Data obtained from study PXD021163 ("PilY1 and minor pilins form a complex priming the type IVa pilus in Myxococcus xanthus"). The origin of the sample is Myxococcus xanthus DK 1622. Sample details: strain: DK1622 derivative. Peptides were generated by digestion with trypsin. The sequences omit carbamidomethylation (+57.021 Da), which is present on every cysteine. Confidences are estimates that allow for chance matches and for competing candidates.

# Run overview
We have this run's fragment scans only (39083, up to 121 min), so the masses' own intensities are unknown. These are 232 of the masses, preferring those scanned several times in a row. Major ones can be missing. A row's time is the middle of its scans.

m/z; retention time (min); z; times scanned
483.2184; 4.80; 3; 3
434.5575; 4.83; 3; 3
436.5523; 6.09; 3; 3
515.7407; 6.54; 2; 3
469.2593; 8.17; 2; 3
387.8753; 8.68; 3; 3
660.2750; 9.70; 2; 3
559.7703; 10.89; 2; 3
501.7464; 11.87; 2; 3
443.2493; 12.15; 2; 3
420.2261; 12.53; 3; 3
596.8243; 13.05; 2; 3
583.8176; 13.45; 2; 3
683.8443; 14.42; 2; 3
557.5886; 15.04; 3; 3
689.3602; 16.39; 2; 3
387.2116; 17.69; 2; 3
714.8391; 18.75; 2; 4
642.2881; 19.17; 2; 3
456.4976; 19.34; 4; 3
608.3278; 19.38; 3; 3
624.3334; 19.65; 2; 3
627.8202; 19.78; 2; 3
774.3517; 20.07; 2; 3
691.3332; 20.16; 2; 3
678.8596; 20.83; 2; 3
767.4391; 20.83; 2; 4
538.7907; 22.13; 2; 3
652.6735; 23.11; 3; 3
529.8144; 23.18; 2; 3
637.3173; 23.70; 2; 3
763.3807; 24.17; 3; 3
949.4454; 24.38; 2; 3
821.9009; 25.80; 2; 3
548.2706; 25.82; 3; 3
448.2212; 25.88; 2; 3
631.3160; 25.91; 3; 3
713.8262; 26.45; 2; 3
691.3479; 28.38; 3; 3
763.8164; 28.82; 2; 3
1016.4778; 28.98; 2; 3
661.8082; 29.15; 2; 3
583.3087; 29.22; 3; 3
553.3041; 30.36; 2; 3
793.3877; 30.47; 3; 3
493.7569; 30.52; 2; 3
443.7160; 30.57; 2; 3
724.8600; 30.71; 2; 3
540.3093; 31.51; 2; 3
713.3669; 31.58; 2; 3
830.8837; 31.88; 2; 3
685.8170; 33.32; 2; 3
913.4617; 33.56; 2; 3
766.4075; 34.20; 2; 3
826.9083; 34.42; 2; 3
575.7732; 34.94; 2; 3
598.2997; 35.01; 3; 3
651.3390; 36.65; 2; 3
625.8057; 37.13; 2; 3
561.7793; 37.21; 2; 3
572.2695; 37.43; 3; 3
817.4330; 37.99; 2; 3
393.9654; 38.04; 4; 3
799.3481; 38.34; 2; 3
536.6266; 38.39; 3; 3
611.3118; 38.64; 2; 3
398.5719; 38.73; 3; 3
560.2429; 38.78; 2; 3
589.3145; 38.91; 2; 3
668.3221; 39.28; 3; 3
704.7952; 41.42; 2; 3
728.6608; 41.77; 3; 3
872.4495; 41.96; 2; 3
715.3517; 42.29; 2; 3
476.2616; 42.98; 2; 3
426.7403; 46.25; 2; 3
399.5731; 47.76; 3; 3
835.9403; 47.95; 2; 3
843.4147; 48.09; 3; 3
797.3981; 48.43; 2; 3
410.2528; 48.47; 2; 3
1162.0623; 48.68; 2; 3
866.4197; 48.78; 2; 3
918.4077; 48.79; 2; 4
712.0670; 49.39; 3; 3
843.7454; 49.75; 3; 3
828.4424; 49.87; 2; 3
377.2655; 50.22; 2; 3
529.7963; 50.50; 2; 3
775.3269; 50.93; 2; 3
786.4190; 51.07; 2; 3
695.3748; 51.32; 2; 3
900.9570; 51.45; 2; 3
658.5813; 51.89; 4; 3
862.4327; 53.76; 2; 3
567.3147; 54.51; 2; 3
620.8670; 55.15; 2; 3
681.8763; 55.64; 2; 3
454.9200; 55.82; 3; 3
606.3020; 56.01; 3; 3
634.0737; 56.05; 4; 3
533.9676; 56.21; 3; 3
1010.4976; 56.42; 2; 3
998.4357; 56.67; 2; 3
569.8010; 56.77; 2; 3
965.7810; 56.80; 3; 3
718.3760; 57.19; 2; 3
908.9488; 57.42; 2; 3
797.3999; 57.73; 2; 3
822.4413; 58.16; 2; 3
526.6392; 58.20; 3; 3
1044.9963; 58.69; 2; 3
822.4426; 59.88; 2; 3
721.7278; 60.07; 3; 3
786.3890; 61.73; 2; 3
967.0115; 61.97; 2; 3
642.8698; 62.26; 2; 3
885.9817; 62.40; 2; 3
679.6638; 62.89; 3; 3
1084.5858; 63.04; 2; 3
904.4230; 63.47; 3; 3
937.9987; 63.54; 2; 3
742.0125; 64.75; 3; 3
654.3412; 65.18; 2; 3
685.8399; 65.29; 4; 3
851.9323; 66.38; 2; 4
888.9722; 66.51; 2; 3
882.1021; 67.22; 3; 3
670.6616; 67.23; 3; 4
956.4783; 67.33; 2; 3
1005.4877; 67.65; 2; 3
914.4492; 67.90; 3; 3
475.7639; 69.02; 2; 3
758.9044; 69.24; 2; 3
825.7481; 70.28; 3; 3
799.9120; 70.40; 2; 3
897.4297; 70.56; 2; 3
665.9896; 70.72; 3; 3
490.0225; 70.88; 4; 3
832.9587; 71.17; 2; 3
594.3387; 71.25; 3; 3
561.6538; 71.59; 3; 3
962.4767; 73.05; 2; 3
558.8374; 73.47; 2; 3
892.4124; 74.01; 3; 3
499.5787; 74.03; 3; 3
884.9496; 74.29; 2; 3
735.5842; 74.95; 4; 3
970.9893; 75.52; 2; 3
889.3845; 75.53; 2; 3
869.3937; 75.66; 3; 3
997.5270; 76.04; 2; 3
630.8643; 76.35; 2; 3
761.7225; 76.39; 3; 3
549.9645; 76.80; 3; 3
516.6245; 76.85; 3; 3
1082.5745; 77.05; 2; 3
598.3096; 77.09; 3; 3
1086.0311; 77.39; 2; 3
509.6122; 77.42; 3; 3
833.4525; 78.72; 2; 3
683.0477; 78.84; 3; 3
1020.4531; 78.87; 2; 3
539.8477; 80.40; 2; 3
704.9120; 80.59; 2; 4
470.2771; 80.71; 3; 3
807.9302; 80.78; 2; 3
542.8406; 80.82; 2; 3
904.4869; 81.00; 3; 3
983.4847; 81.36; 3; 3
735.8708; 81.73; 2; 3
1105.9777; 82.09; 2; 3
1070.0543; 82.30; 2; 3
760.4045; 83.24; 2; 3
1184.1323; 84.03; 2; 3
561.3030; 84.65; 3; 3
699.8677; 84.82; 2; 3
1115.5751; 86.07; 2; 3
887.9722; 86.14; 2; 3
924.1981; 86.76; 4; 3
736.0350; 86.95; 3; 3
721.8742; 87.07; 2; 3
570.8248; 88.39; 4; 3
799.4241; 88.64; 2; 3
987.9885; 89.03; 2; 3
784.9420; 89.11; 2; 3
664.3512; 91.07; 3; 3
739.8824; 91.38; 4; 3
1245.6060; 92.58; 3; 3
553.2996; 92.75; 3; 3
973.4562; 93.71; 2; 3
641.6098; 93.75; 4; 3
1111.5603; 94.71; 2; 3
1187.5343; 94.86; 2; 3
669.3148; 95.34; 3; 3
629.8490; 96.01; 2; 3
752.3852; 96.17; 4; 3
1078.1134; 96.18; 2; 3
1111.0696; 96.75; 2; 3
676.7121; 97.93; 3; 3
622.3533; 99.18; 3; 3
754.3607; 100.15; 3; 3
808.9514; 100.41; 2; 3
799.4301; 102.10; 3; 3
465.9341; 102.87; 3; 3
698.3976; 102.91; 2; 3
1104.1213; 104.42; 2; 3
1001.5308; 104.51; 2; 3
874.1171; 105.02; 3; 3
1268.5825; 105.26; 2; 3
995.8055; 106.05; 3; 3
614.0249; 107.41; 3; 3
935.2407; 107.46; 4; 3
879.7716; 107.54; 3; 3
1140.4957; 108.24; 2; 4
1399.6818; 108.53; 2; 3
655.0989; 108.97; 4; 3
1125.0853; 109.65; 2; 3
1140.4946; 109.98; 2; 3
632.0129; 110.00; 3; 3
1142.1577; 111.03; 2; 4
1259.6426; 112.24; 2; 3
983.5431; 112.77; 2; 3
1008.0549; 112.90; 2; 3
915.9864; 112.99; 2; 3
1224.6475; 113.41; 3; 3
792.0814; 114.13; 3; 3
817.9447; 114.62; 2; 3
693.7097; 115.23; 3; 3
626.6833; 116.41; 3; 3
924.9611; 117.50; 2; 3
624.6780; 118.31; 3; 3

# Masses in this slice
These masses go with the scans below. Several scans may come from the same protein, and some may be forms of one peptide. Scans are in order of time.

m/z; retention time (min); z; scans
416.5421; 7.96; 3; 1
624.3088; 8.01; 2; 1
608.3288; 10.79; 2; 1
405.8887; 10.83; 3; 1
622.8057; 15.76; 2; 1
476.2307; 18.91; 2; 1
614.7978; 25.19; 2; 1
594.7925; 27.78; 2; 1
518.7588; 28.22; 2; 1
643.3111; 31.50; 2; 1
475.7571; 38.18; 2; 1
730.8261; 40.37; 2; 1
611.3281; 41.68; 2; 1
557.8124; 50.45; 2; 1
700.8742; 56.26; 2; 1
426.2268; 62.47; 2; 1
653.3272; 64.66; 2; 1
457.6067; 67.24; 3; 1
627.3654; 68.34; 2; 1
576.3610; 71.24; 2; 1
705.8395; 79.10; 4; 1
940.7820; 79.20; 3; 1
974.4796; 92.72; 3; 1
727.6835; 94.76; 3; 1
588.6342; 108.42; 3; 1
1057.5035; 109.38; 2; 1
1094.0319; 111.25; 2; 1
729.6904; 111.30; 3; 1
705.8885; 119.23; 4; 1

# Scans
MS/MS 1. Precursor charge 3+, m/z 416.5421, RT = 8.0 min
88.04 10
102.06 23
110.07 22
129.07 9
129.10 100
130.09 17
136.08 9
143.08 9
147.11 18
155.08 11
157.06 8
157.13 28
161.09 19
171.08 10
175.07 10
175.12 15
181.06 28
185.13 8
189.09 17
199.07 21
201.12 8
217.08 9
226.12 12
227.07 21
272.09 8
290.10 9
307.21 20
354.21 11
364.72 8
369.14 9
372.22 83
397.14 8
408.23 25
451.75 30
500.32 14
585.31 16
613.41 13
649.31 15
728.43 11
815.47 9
Call: EDTSSDIKPGAK (prob. 99%)
Labelled peaks:
D immonium	88.04
a1	102.06
internal GA	129.07
y1-H2O	129.10
y1-NH3	130.09
y1	147.11
internal PG	155.08
internal SS-H2O	157.06
internal TS-CO	161.09
internal TS-H2O	171.08
internal SS	175.07
internal TS	189.09
y2-NH3	201.12
a2	217.08
internal PGA	226.12
b2-H2O	227.07
internal SSD-H2O	272.09
internal SSD	290.10
y6²⁺	307.21
y4-H2O	354.21
y7²⁺	364.72
y4	372.22
y8²⁺	408.23
y9²⁺	451.75
y5	500.32
y7	728.43
y8	815.47

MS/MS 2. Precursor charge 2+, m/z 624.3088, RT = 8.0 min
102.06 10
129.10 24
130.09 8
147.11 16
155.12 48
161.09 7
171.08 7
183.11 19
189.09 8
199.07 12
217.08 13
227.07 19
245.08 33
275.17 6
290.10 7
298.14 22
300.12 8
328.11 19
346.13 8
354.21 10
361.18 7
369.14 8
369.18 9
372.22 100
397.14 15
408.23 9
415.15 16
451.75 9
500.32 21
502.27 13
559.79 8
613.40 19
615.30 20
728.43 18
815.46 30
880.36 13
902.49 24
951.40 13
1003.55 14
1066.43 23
Same neutral mass as scan 1, in a different charge state and at about the same time. The peaks in common include scan 1's y1, y4, y5, y7, y8, y8²⁺ and y9²⁺.
Call: EDTSSDIKPGAK (prob. 99%)
Labelled peaks:
a1	102.06
y1-H2O	129.10
y1-NH3	130.09
y1	147.11
internal TS-CO	161.09
internal TS-H2O	171.08
internal TS	189.09
a2	217.08
b2-H2O	227.07
b2	245.08
y3	275.17
internal SSD	290.10
b3-H2O	328.11
b3	346.13
y4-H2O	354.21
y4	372.22
y8²⁺	408.23
b4-H2O	415.15
y9²⁺	451.75
y5	500.32
y10²⁺	502.27
y11²⁺	559.79
y6	613.40
p-H2O²⁺	615.30
y7	728.43
y8	815.46
y9	902.49
y10	1003.55

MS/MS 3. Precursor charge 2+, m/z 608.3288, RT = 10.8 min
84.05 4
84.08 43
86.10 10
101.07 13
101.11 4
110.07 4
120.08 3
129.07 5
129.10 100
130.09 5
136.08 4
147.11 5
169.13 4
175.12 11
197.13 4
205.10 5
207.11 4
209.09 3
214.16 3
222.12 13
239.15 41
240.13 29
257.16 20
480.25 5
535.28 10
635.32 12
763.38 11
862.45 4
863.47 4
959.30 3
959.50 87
Call: KQPVQTCNLK (prob. 99%)
Labelled peaks:
Q-NH3 immonium	84.05
K-NH3 immonium	84.08
L/I immonium	86.10
Q immonium	101.07
a1	101.11
y1-H2O	129.10
y1-NH3	130.09
y1	147.11
internal PV-CO	169.13
internal PV	197.13
b2-H2O	239.15
b2-NH3	240.13
b2	257.16
y8²⁺	480.25
b9²⁺	535.28
y5	635.32
y6	763.38
y7	862.45
y8	959.50

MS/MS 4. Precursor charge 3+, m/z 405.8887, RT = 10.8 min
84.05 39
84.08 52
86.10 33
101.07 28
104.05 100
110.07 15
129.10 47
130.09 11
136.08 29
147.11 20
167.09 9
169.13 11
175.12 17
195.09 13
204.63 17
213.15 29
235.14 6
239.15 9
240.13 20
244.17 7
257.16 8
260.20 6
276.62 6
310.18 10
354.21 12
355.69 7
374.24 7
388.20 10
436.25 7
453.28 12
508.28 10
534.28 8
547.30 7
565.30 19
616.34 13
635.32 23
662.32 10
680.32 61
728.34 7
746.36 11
The same neutral mass as scan 3, in a different charge state and at about the same time. Recurring here: that scan's b2, y1 and y5.
Call: KQPVQTCNLK (prob. 99%)
Labelled peaks:
Q-NH3 immonium	84.05
K-NH3 immonium	84.08
L/I immonium	86.10
Q immonium	101.07
y1-H2O	129.10
y1-NH3	130.09
y1	147.11
b2-H2O	239.15
b2-NH3	240.13
b2	257.16
y2	260.20
b3	354.21
y3	374.24
b4-NH3	436.25
b4	453.28
y5	635.32

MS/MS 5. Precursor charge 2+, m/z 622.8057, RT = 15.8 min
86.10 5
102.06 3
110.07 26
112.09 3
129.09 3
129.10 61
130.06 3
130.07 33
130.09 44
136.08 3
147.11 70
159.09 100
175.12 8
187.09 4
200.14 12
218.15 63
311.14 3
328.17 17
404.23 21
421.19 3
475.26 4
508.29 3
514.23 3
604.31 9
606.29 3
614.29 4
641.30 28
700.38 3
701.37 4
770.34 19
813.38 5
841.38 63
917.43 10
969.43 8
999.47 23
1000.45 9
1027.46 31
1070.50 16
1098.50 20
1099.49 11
Call: GNRPTDEAWAK (prob. 99%)
Labelled peaks:
E immonium	102.06
R-NH3 immonium	112.09
y1-H2O	129.10
y1-NH3	130.09
y1	147.11
W immonium	159.09
y2-H2O	200.14
y2	218.15
b3-NH3	311.14
b3	328.17
y3	404.23
b8²⁺	421.19
y4	475.26
b9²⁺	514.23
y5	604.31
p-NH3²⁺	614.29
b6	641.30
b7	770.34
b8	841.38
y8	917.43
a9	999.47
b9	1027.46
a10	1070.50
b10	1098.50

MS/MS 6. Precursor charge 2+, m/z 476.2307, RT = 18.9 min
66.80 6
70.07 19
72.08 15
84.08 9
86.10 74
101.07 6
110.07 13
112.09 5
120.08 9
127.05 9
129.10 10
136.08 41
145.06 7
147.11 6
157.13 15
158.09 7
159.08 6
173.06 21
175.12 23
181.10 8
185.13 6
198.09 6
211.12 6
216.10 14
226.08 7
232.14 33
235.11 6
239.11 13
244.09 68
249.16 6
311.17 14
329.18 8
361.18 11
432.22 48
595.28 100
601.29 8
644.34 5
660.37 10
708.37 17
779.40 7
Call: GDALYAEGR (prob. 99%)
Labelled peaks:
L/I immonium	86.10
R-NH3 immonium	112.09
Y immonium	136.08
a2	145.06
internal AL-CO	157.13
y1-NH3	158.09
b2	173.06
y1	175.12
internal AL	185.13
a3	216.10
b3-H2O	226.08
y2	232.14
internal YA	235.11
b3	244.09
y3	361.18
y4	432.22
y5	595.28
y6	708.37
y7	779.40

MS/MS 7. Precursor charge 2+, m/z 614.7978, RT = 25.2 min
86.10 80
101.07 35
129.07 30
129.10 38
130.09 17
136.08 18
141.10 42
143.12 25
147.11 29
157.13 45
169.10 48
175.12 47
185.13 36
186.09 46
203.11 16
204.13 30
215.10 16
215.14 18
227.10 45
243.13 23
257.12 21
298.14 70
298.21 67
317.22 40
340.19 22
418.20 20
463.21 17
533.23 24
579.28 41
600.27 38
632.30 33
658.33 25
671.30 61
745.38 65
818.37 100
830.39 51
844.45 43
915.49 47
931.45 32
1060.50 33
Call: APEIFAHCQR (prob. 99%)
Labelled peaks:
L/I immonium	86.10
Q immonium	101.07
a2	141.10
b2	169.10
y1	175.12
b3	298.14
y3	463.21
y9²⁺	579.28
y4	600.27
y5	671.30
y6	818.37
y7	931.45
y8	1060.50
Likely co-fragmented peptide: GAGQAVLVDQDR/2 at m/z 614.82, with b2 129.07, b3 186.09, y3 418.20, y4 533.23, y5 632.30, y6 745.38, y7 844.45, y8 915.49

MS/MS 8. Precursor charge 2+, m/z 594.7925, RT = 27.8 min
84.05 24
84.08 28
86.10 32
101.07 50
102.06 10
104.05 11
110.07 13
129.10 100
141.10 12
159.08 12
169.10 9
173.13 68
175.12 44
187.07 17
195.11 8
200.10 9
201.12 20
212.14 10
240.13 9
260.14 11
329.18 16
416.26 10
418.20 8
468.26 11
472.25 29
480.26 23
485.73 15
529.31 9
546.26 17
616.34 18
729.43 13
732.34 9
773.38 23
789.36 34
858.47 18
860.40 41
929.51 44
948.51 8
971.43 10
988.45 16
Call: SLQAGWQQDR (prob. 99%)
Labelled peaks:
Q-NH3 immonium	84.05
L/I immonium	86.10
Q immonium	101.07
a2	173.13
y1	175.12
b2	201.12
b3	329.18
y3	418.20
y8-H2O²⁺	485.73
y4	546.26
y5	732.34
y6	789.36
y7	860.40
y8-NH3	971.43
y8	988.45
Likely co-fragmented peptide: MKAEIAEGAIR/2 at m/z 594.82, with b2 260.14, y4 416.26, y6 616.34, y7 729.43, y8 858.47, y9 929.51

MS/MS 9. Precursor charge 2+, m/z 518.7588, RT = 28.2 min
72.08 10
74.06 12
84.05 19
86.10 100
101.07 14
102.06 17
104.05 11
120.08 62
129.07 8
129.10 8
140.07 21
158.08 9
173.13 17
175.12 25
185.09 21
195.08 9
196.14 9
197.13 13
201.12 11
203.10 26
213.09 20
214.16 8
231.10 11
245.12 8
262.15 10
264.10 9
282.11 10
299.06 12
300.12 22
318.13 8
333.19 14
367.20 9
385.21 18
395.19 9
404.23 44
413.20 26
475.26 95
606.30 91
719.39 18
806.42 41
Call: ETSLMAAASR (prob. 99%)
Labelled peaks:
T immonium	74.06
E-H2O immonium	84.05
L/I immonium	86.10
a1	102.06
M immonium	104.05
internal SL-CO	173.13
y1	175.12
internal SL	201.12
a2	203.10
b2-H2O	213.09
b2	231.10
y2-NH3	245.12
y2	262.15
b3-H2O	300.12
b3	318.13
y3	333.19
y4	404.23
b4-H2O	413.20
y5	475.26
y6	606.30
y7	719.39
y8	806.42

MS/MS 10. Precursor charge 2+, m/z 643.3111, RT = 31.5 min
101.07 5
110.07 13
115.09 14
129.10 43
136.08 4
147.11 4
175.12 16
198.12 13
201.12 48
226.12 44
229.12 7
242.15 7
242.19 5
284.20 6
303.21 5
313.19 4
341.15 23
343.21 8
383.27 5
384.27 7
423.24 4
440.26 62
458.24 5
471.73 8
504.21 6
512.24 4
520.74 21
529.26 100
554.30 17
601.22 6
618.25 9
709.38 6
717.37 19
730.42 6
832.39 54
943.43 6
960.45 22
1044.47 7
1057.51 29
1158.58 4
Call: DLPQDYNPPAR (prob. 99%)
Labelled peaks:
Q immonium	101.07
Y immonium	136.08
y1	175.12
internal PQ-CO	198.12
a2	201.12
internal PQ	226.12
b2	229.12
internal PQD	341.15
y3	343.21
y4-NH3	423.24
y4	440.26
y8-H2O²⁺	471.73
internal PQDY	504.21
y9-NH3²⁺	520.74
y9²⁺	529.26
y5	554.30
internal PQDYN	618.25
y6	717.37
y7	832.39
y8	960.45
y9	1057.51

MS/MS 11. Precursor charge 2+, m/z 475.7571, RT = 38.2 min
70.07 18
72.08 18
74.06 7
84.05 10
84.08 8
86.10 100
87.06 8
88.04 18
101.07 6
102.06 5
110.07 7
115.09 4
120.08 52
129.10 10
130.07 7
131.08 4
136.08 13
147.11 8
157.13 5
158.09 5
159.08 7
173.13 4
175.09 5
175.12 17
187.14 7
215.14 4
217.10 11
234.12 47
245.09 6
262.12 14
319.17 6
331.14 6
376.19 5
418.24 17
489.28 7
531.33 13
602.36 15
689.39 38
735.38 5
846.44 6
Call: NFSAIVSGR (prob. 99%)
Labelled peaks:
V immonium	72.08
L/I immonium	86.10
a1	87.06
F immonium	120.08
internal SA-CO	131.08
y1-NH3	158.09
internal SA	159.08
y1	175.12
a2	234.12
b2-NH3	245.09
b2	262.12
y3	319.17
b3-H2O	331.14
y4	418.24
y5	531.33
y6	602.36
y7	689.39

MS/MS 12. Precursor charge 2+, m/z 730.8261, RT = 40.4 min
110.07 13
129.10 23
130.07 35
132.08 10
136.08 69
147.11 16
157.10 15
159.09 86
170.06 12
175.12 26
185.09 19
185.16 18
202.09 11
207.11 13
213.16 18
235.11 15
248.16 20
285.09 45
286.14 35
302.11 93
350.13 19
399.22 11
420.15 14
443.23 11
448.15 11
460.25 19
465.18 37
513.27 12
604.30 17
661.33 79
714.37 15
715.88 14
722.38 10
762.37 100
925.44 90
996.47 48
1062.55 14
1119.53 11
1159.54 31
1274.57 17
Call: WDYAYTGGSPTSR (prob. 99%)
Labelled peaks:
Y immonium	136.08
internal SP-CO	157.10
W immonium	159.09
y1	175.12
internal SP	185.09
internal YA-CO	207.11
internal YA	235.11
internal SPT	286.14
b2	302.11
internal DYA	350.13
y4-NH3	443.23
y4	460.25
b3	465.18
y7	661.33
y8	762.37
y9	925.44
y10	996.47
y11	1159.54
y12	1274.57

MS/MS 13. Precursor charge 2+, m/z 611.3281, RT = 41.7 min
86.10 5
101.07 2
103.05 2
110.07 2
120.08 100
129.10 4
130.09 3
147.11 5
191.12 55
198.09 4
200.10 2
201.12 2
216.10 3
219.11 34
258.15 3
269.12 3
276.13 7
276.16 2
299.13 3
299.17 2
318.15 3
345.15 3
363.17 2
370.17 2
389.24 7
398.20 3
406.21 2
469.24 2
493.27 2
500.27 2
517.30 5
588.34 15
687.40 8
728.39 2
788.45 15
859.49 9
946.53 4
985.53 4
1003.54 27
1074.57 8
Call: FAGSATVAQLEK (prob. 99%)
Labelled peaks:
L/I immonium	86.10
Q immonium	101.07
F immonium	120.08
y1-H2O	129.10
y1-NH3	130.09
y1	147.11
a2	191.12
internal AGS-H2O	198.09
internal AQ	200.10
internal TV	201.12
internal AGS	216.10
b2	219.11
y2-H2O	258.15
b3	276.13
y2	276.16
internal VAQ	299.17
b4-H2O	345.15
b4	363.17
y3	389.24
y10-H2O²⁺	493.27
y4-NH3	500.27
y4	517.30
y5	588.34
y6	687.40
y7	788.45
y8	859.49
y9	946.53
y10-H2O	985.53
y10	1003.54
y11	1074.57

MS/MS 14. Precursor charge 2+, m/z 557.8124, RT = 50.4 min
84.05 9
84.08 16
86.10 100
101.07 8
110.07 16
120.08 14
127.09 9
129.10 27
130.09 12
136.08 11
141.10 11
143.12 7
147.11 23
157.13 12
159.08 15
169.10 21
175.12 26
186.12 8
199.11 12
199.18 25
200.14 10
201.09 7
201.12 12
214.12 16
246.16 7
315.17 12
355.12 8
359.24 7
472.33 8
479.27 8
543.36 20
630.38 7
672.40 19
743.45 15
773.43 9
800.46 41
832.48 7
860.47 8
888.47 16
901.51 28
Call: GGVTGAEALLAR (prob. 99%)
Labelled peaks:
E-H2O immonium	84.05
L/I immonium	86.10
internal TG	159.08
y1	175.12
a3	186.12
internal AE	201.09
internal VT	201.12
b3	214.12
y2	246.16
b4	315.17
y3	359.24
y4	472.33
y5	543.36
y6	672.40
y7	743.45
y8	800.46
y9	901.51

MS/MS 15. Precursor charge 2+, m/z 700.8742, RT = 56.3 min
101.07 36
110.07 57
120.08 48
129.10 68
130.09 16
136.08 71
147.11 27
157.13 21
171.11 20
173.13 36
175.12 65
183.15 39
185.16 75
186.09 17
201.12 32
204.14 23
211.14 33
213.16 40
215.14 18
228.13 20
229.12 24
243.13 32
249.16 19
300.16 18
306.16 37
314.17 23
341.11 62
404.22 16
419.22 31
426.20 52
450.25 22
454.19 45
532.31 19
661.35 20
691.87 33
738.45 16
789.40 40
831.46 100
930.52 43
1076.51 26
Call: QGDGLVGLELSQGK (prob. 99%)
Labelled peaks:
a1	101.07
y1-H2O	129.10
y1-NH3	130.09
y1	147.11
b2	186.09
y2	204.14
internal GLE	300.16
b4-NH3	341.11
y4	419.22
b5-NH3	454.19
y5	532.31
y6	661.35
p-H2O²⁺	691.87
y8	831.46
y9	930.52

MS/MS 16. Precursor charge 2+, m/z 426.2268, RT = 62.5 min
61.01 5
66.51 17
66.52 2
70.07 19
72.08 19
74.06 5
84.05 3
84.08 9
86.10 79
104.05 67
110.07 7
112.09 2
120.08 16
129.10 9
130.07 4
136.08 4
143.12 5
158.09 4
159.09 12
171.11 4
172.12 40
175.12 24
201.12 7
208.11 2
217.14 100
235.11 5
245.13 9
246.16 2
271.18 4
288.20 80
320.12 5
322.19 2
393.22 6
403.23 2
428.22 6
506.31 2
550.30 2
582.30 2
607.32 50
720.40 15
Call: MLGFDIR (prob. 99%)
Labelled peaks:
L/I immonium	86.10
M immonium	104.05
R-NH3 immonium	112.09
F immonium	120.08
internal LG-CO	143.12
y1-NH3	158.09
internal LG	171.11
y1	175.12
a2	217.14
b2	245.13
y2-NH3	271.18
y2	288.20
internal GFD	320.12
y3	403.23
y4	550.30
y5	607.32
y6	720.40

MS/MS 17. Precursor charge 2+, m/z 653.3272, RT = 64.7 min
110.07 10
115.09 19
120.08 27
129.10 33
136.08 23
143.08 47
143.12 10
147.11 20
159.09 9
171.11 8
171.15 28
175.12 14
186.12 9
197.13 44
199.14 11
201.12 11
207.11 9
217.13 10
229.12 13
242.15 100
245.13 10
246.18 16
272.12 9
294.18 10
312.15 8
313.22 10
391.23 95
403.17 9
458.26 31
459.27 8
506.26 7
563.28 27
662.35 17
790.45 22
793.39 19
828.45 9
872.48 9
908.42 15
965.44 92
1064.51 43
Call: AAVVGDMVGDPFK (prob. 99%)
Labelled peaks:
a2	115.09
F immonium	120.08
y1-H2O	129.10
b2	143.08
internal AV-CO	143.12
y1	147.11
internal AV	171.11
internal VV-CO	171.15
internal VV	199.14
internal PF-CO	217.13
b3	242.15
internal PF	245.13
internal VGD	272.12
y2	294.18
y3	391.23
internal VGDM	403.17
y4	506.26
y5	563.28
y6	662.35
y7	793.39
y8	908.42
y9	965.44
y10	1064.51

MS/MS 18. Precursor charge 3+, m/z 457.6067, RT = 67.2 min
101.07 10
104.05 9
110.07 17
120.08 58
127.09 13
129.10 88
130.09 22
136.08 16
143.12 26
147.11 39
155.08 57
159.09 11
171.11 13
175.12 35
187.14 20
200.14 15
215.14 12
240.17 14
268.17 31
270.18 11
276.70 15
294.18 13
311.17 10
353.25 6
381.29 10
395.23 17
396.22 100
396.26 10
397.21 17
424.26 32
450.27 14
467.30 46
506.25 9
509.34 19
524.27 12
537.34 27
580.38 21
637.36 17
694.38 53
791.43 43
Call: AKLPGIPGIETFK (prob. 99%)
Labelled peaks:
F immonium	120.08
internal PG-CO	127.09
y1-H2O	129.10
y1-NH3	130.09
internal GI-CO	143.12
y1	147.11
internal PG	155.08
internal GI	171.11
b2	200.14
internal LPG	268.17
y2	294.18
y3	395.23
y7²⁺	396.22
internal KLPG	396.26
internal PGIE	397.21
b5-NH3	450.27
b5	467.30
y4	524.27
b6	580.38
y5	637.36
y6	694.38
y7	791.43

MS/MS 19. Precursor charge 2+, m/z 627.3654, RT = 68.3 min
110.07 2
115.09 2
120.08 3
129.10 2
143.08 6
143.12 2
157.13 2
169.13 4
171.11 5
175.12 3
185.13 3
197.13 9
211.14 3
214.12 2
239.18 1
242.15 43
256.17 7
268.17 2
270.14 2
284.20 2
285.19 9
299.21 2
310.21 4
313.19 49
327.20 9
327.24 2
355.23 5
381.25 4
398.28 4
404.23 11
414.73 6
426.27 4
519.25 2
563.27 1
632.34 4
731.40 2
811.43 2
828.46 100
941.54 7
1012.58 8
Call: AAVAIPVLDATGR (prob. 99%)
Labelled peaks:
a2	115.09
b2	143.08
internal AV-CO	143.12
internal AI-CO	157.13
internal PV-CO	169.13
internal AV	171.11
y1	175.12
internal AI	185.13
internal PV	197.13
internal IP	211.14
b3	242.15
internal VAI	284.20
a4	285.19
internal IPV	310.21
b4	313.19
internal AVAI	355.23
internal VAIP	381.25
a5	398.28
y4	404.23
y8²⁺	414.73
b5	426.27
y5	519.25
y6	632.34
y7	731.40
y8-NH3	811.43
y8	828.46
y9	941.54
y10	1012.58

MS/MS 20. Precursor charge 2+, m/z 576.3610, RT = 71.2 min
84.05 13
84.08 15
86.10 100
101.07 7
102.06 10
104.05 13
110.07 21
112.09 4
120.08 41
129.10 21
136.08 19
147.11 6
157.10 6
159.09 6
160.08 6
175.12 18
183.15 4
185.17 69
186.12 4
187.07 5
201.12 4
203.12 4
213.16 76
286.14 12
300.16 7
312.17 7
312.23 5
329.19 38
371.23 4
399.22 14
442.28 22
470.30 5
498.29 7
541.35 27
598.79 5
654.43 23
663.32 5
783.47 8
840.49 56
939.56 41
Call: VLVGELVIPGR (prob. 99%)
Labelled peaks:
E-H2O immonium	84.05
L/I immonium	86.10
E immonium	102.06
R-NH3 immonium	112.09
internal VG-CO	129.10
internal VG	157.10
y1	175.12
a2	185.17
internal GE	187.07
b2	213.16
internal VGE	286.14
internal GEL	300.16
y3-NH3	312.17
b3	312.23
y3	329.19
internal LVGE	399.22
y4	442.28
a5	470.30
b5	498.29
y5	541.35
y6	654.43
y7	783.47
y8	840.49
y9	939.56

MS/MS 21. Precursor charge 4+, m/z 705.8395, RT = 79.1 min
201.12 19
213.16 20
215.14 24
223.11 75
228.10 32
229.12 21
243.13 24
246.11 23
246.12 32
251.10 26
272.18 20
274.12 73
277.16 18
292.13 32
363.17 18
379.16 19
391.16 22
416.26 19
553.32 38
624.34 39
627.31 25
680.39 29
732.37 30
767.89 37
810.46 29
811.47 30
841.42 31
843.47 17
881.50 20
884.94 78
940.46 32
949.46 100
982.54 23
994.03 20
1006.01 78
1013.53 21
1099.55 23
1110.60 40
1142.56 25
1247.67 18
Call: SASYQSWLESFASEHGATAGTVHLQR (prob. 99%)
Labelled peaks:
internal TV	201.12
internal LE-CO	215.14
internal SY-CO	223.11
b3-H2O	228.10
internal LE	243.13
b3	246.11
internal SW-CO	246.12
internal SY	251.10
internal SW	274.12
y4²⁺	277.16
internal YQ	292.13
internal SYQ	379.16
b4-H2O	391.16
y3	416.26
y4	553.32
y12²⁺	624.34
y14²⁺	732.37
y15²⁺	767.89
y7	810.46
y7+i	811.47
y16²⁺	841.42
y8	881.50
y17²⁺	884.94
y18-H2O²⁺	940.46
y18²⁺	949.46
y9	982.54
y19²⁺	1006.01
y11	1110.60
y21²⁺	1142.56
y12	1247.67

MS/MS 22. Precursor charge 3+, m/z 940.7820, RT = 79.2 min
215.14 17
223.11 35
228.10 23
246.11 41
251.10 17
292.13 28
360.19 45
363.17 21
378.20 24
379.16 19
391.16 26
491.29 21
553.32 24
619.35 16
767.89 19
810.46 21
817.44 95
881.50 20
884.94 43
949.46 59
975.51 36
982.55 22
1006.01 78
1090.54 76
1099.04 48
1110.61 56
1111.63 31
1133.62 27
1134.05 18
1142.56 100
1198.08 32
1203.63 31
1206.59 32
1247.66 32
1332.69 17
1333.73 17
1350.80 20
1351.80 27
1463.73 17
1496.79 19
Same neutral mass as scan 21, at another charge and at about the same time. Shared peaks include that scan's y9, y11, y12, y15²⁺, y17²⁺, y18²⁺, y19²⁺ and y21²⁺.
Call: SASYQSWLESFASEHGATAGTVHLQR (prob. 99%)
Labelled peaks:
internal SY-CO	223.11
b3-H2O	228.10
b3	246.11
internal SY	251.10
internal YQ	292.13
internal SYQ	379.16
b4-H2O	391.16
y4	553.32
y15²⁺	767.89
y7	810.46
y8	881.50
y17²⁺	884.94
y18²⁺	949.46
y9	982.55
y19²⁺	1006.01
y20-NH3²⁺	1090.54
y20²⁺	1099.04
y11	1110.61
y21-NH3²⁺	1134.05
y21²⁺	1142.56
y22-NH3²⁺	1198.08
y22²⁺	1206.59
y12	1247.66
y14	1463.73

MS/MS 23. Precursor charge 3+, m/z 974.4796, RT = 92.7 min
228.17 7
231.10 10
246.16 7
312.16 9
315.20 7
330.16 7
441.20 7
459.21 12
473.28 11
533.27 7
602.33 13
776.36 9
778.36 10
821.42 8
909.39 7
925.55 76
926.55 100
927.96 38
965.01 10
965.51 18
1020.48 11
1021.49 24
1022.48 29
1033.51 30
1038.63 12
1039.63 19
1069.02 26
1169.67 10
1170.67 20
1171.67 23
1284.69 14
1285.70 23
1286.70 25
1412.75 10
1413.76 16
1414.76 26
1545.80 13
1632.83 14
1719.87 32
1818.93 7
Call: EVTEVNIAPDPDTGAQGHFLVELMGGPK (prob. 90%)
Labelled peaks:
b3-H2O	312.16
b3	330.16
b4-H2O	441.20
b4	459.21
y6	602.33
y16²⁺	821.42
y20²⁺	1033.51
y21²⁺	1069.02
y12	1284.69
y13	1412.75
y13+i	1413.76
y13+2i	1414.76
Likely co-fragmented peptide: KVSSMQDMIPLLEQVAR/2 at m/z 973.02, with b2 228.17, y2 246.16, b3 315.20, y4 473.28, b5 533.27, b7 776.36, y8 925.55, b9 1020.48, y9 1038.63, y10 1169.67

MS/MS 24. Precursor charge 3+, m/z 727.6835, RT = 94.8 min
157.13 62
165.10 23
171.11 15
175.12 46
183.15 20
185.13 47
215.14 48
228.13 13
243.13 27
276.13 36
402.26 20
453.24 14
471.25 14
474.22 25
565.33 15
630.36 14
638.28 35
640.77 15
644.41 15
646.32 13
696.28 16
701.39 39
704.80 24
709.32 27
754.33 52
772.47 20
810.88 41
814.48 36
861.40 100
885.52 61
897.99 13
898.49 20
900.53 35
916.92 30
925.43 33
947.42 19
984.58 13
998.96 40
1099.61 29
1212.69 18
Call: ALFQTLVQSMDWDEDARR (prob. 99%)
Labelled peaks:
a2	157.13
y1	175.12
b2	185.13
internal TL	215.14
internal VQ	228.13
internal FQ	276.13
y3	402.26
y7²⁺	474.22
y10²⁺	640.77
y5	646.32
y11-NH3²⁺	696.28
y11²⁺	704.80
y12²⁺	754.33
y13²⁺	810.88
y14²⁺	861.40
y15-NH3²⁺	916.92
y15²⁺	925.43
y16²⁺	998.96
Likely co-fragmented peptide: EIIDVALAEIGGVR/2 at m/z 727.92, with b2 243.13, b4 471.25, y6 630.36, y7 701.39, y8 814.48, y9 885.52, y10 984.58, y11 1099.61, y12 1212.69

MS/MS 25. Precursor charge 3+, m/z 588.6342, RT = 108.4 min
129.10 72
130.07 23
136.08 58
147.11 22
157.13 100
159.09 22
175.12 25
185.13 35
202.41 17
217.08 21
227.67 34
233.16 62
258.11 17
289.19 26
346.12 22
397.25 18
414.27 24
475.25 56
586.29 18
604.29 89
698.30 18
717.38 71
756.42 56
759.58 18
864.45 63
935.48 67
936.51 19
Call: ALSEEWLAFLEGEAAK (prob. 99%)
Labelled peaks:
y1-H2O	129.10
y1	147.11
a2	157.13
W immonium	159.09
b2	185.13
internal SE	217.08
internal GEA	258.11
y3	289.19
internal SEE	346.12
y5	475.25
y6-H2O	586.29
y6	604.29
y7	717.38
y8	864.45
y9	935.48

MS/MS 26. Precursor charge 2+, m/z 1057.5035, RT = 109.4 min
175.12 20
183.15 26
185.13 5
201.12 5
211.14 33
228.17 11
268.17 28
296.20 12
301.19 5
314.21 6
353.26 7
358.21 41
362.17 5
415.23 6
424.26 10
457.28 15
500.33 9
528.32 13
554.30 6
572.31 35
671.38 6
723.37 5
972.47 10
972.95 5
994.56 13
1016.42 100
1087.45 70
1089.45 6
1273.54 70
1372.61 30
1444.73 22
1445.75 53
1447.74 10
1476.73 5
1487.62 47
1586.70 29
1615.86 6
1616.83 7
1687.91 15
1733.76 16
Call: GLPLFVDVWAPWCHTCR (prob. 90%)
Labelled peaks:
y1	175.12
internal LP-CO	183.15
internal LP	211.14
b3	268.17
internal PLF	358.21
internal FVD	362.17
internal PLFV	457.28
b5	528.32
internal PLFVD	572.31
internal PLFVDV	671.38
y15²⁺	972.47
y7	1016.42
y8	1087.45
y9	1273.54
y10	1372.61
y11	1487.62
y12	1586.70
y13	1733.76

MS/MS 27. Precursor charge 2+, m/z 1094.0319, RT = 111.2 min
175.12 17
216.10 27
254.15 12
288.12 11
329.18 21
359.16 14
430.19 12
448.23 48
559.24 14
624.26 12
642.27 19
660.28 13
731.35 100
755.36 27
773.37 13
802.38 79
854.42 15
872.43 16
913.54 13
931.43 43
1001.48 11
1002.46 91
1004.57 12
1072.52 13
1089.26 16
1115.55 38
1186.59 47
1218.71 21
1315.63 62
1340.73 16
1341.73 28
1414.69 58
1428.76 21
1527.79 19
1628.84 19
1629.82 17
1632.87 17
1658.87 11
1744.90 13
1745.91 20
Call: SAEAAETLVEALAEAPADWSR (prob. 99%)
Labelled peaks:
y1	175.12
b3	288.12
b4	359.16
b5	430.19
y3	448.23
b6	559.24
b7-H2O	642.27
b7	660.28
y6	731.35
b8-H2O	755.36
b8	773.37
y7	802.38
b9-H2O	854.42
b9	872.43
y8	931.43
b10	1001.48
y9	1002.46
b11	1072.52
y10	1115.55
y11	1186.59
y12	1315.63
y13	1414.69
y14	1527.79
y15	1628.84

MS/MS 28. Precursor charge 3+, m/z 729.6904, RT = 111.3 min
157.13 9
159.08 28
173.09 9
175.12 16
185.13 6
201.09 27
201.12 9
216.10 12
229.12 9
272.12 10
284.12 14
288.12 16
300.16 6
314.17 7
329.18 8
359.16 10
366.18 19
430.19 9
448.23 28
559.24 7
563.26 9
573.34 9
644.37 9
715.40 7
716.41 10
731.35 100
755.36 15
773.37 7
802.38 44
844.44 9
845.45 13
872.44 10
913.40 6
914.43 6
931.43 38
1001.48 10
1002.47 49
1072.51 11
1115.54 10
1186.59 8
Same neutral mass as scan 27, in a different charge state and at about the same time. Recurring here: scan 27's y1, y3, y6, y7, y8, y9, y10 and y11.
Call: SAEAAETLVEALAEAPADWSR (prob. 99%)
Labelled peaks:
internal AL-CO	157.13
b2	159.08
internal AE-CO	173.09
y1	175.12
internal AL	185.13
internal AE	201.09
internal VE-CO	201.12
internal VE	229.12
internal AEA	272.12
internal PAD	284.12
b3	288.12
internal VEA	300.16
internal EAL	314.17
b4	359.16
y6²⁺	366.18
b5	430.19
y3	448.23
b6	559.24
y4	563.26
y6	731.35
b8-H2O	755.36
b8	773.37
y7	802.38
a9	844.44
b9	872.44
y8	931.43
b10	1001.48
y9	1002.47
b11	1072.51
y10	1115.54
y11	1186.59

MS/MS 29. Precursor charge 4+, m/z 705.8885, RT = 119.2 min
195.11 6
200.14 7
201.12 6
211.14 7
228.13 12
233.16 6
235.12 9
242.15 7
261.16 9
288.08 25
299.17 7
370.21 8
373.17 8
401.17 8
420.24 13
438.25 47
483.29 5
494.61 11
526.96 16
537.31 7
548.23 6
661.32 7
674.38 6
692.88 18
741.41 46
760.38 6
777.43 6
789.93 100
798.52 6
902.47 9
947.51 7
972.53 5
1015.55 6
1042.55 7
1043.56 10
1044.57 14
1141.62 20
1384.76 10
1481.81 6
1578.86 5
Call: GDDLFLVAALNIPPPLMAAVQHVPHGK (prob. 99%)
Labelled peaks:
internal PP	195.11
internal LN-CO	200.14
internal IP	211.14
internal LN	228.13
internal LF-CO	233.16
internal PH	235.12
internal VAA	242.15
internal LF	261.16
b3	288.08
internal ALN	299.17
internal AALN	370.21
a4	373.17
b4	401.17
y4-H2O	420.24
y4	438.25
y14³⁺	494.61
y15³⁺	526.96
y5	537.31
b5	548.23
b6	661.32
y6	674.38
y13²⁺	692.88
y14²⁺	741.41
b7	760.38
y15²⁺	789.93
b9	902.47
y9	972.53
b10	1015.55
y13	1384.76
y14	1481.81
y15	1578.86

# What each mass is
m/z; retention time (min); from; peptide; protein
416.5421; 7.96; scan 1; EDTSSDIKPGAK; GAF domain-containing protein (Q1D7N6)
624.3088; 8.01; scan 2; EDTSSDIKPGAK; GAF domain-containing protein (Q1D7N6)
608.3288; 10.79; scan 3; KQPVQTCNLK; GAF domain-containing protein (Q1D7N6)
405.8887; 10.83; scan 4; KQPVQTCNLK; GAF domain-containing protein (Q1D7N6)
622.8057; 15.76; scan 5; GNRPTDEAWAK; Monooxygenase, flavin-binding family (Q1D8E0)
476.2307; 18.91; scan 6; GDALYAEGR; Tetratricopeptide repeat protein (Q1CX67)
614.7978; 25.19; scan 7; APEIFAHCQR; Monooxygenase, flavin-binding family (Q1D8E0)
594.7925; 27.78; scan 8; SLQAGWQQDR; Monooxygenase, flavin-binding family (Q1D8E0)
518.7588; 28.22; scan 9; ETSLMAAASR; GAF domain-containing protein (Q1D7N6)
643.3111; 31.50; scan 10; DLPQDYNPPAR; Tetratricopeptide repeat protein (Q1CX67)
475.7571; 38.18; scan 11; NFSAIVSGR; Monooxygenase, flavin-binding family (Q1D8E0)
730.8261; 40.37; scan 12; WDYAYTGGSPTSR; Monooxygenase, flavin-binding family (Q1D8E0)
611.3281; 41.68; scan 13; FAGSATVAQLEK; Tetratricopeptide repeat protein (Q1CX67)
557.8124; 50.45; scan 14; GGVTGAEALLAR; Tetratricopeptide repeat protein (Q1CX67)
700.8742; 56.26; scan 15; QGDGLVGLELSQGK; Monooxygenase, flavin-binding family (Q1D8E0)
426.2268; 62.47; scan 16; MLGFDIR; Monooxygenase, flavin-binding family (Q1D8E0)
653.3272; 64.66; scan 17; AAVVGDMVGDPFK; hppA
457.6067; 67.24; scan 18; AKLPGIPGIETFK; Monooxygenase, flavin-binding family (Q1D8E0)
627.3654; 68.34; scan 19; AAVAIPVLDATGR; GAF domain-containing protein (Q1D7N6)
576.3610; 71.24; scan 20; VLVGELVIPGR; kapA
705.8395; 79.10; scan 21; SASYQSWLESFASEHGATAGTVHLQR; GAF domain-containing protein (Q1D7N6)
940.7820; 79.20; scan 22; SASYQSWLESFASEHGATAGTVHLQR; GAF domain-containing protein (Q1D7N6)
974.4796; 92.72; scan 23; EVTEVNIAPDPDTGAQGHFLVELMGGPK; kapA
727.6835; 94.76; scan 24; ALFQTLVQSMDWDEDARR; Monooxygenase, flavin-binding family (Q1D8E0)
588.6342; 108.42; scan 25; ALSEEWLAFLEGEAAK; Tetratricopeptide repeat protein (Q1CX67)
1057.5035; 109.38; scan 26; GLPLFVDVWAPWCHTCR; Tetratricopeptide repeat protein (Q1CX67)
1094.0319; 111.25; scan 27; SAEAAETLVEALAEAPADWSR; Tetratricopeptide repeat protein (Q1CX67)
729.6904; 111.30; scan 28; SAEAAETLVEALAEAPADWSR; Tetratricopeptide repeat protein (Q1CX67)
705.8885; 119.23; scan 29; GDDLFLVAALNIPPPLMAAVQHVPHGK; GAF domain-containing protein (Q1D7N6)

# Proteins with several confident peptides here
- Scans 1, 2, 3, 4, 9, 19, 21, 22 and 29: 6 peptides of GAF domain-containing protein (MXAN_3134, Q1D7N6). These scans cover residues 8-60, 70-91, 97-109 and 129-138 of its 144 residues.
- Scans 5, 7, 8, 11, 12, 15, 16, 18 and 24: 9 peptides of Monooxygenase, flavin-binding family (MXAN_2872, Q1D8E0). These scans cover residues 139-148, 159-176, 202-214, 223-235, 281-301, 304-312, 444-450 and 586-599 of its 604 residues.
- Scans 6, 10, 13, 14, 25, 26, 27 and 28: 7 peptides of Tetratricopeptide repeat protein (MXAN_6891, Q1CX67). These scans cover residues 53-69, 129-140, 151-192, 300-315 and 352-362 of its 451 residues.
- Scans 20 and 23: 2 peptides of Serine/threonine kinase associate protein KapA (kapA, Q1CWC9). These scans cover residues 87-125 of its 151 residues.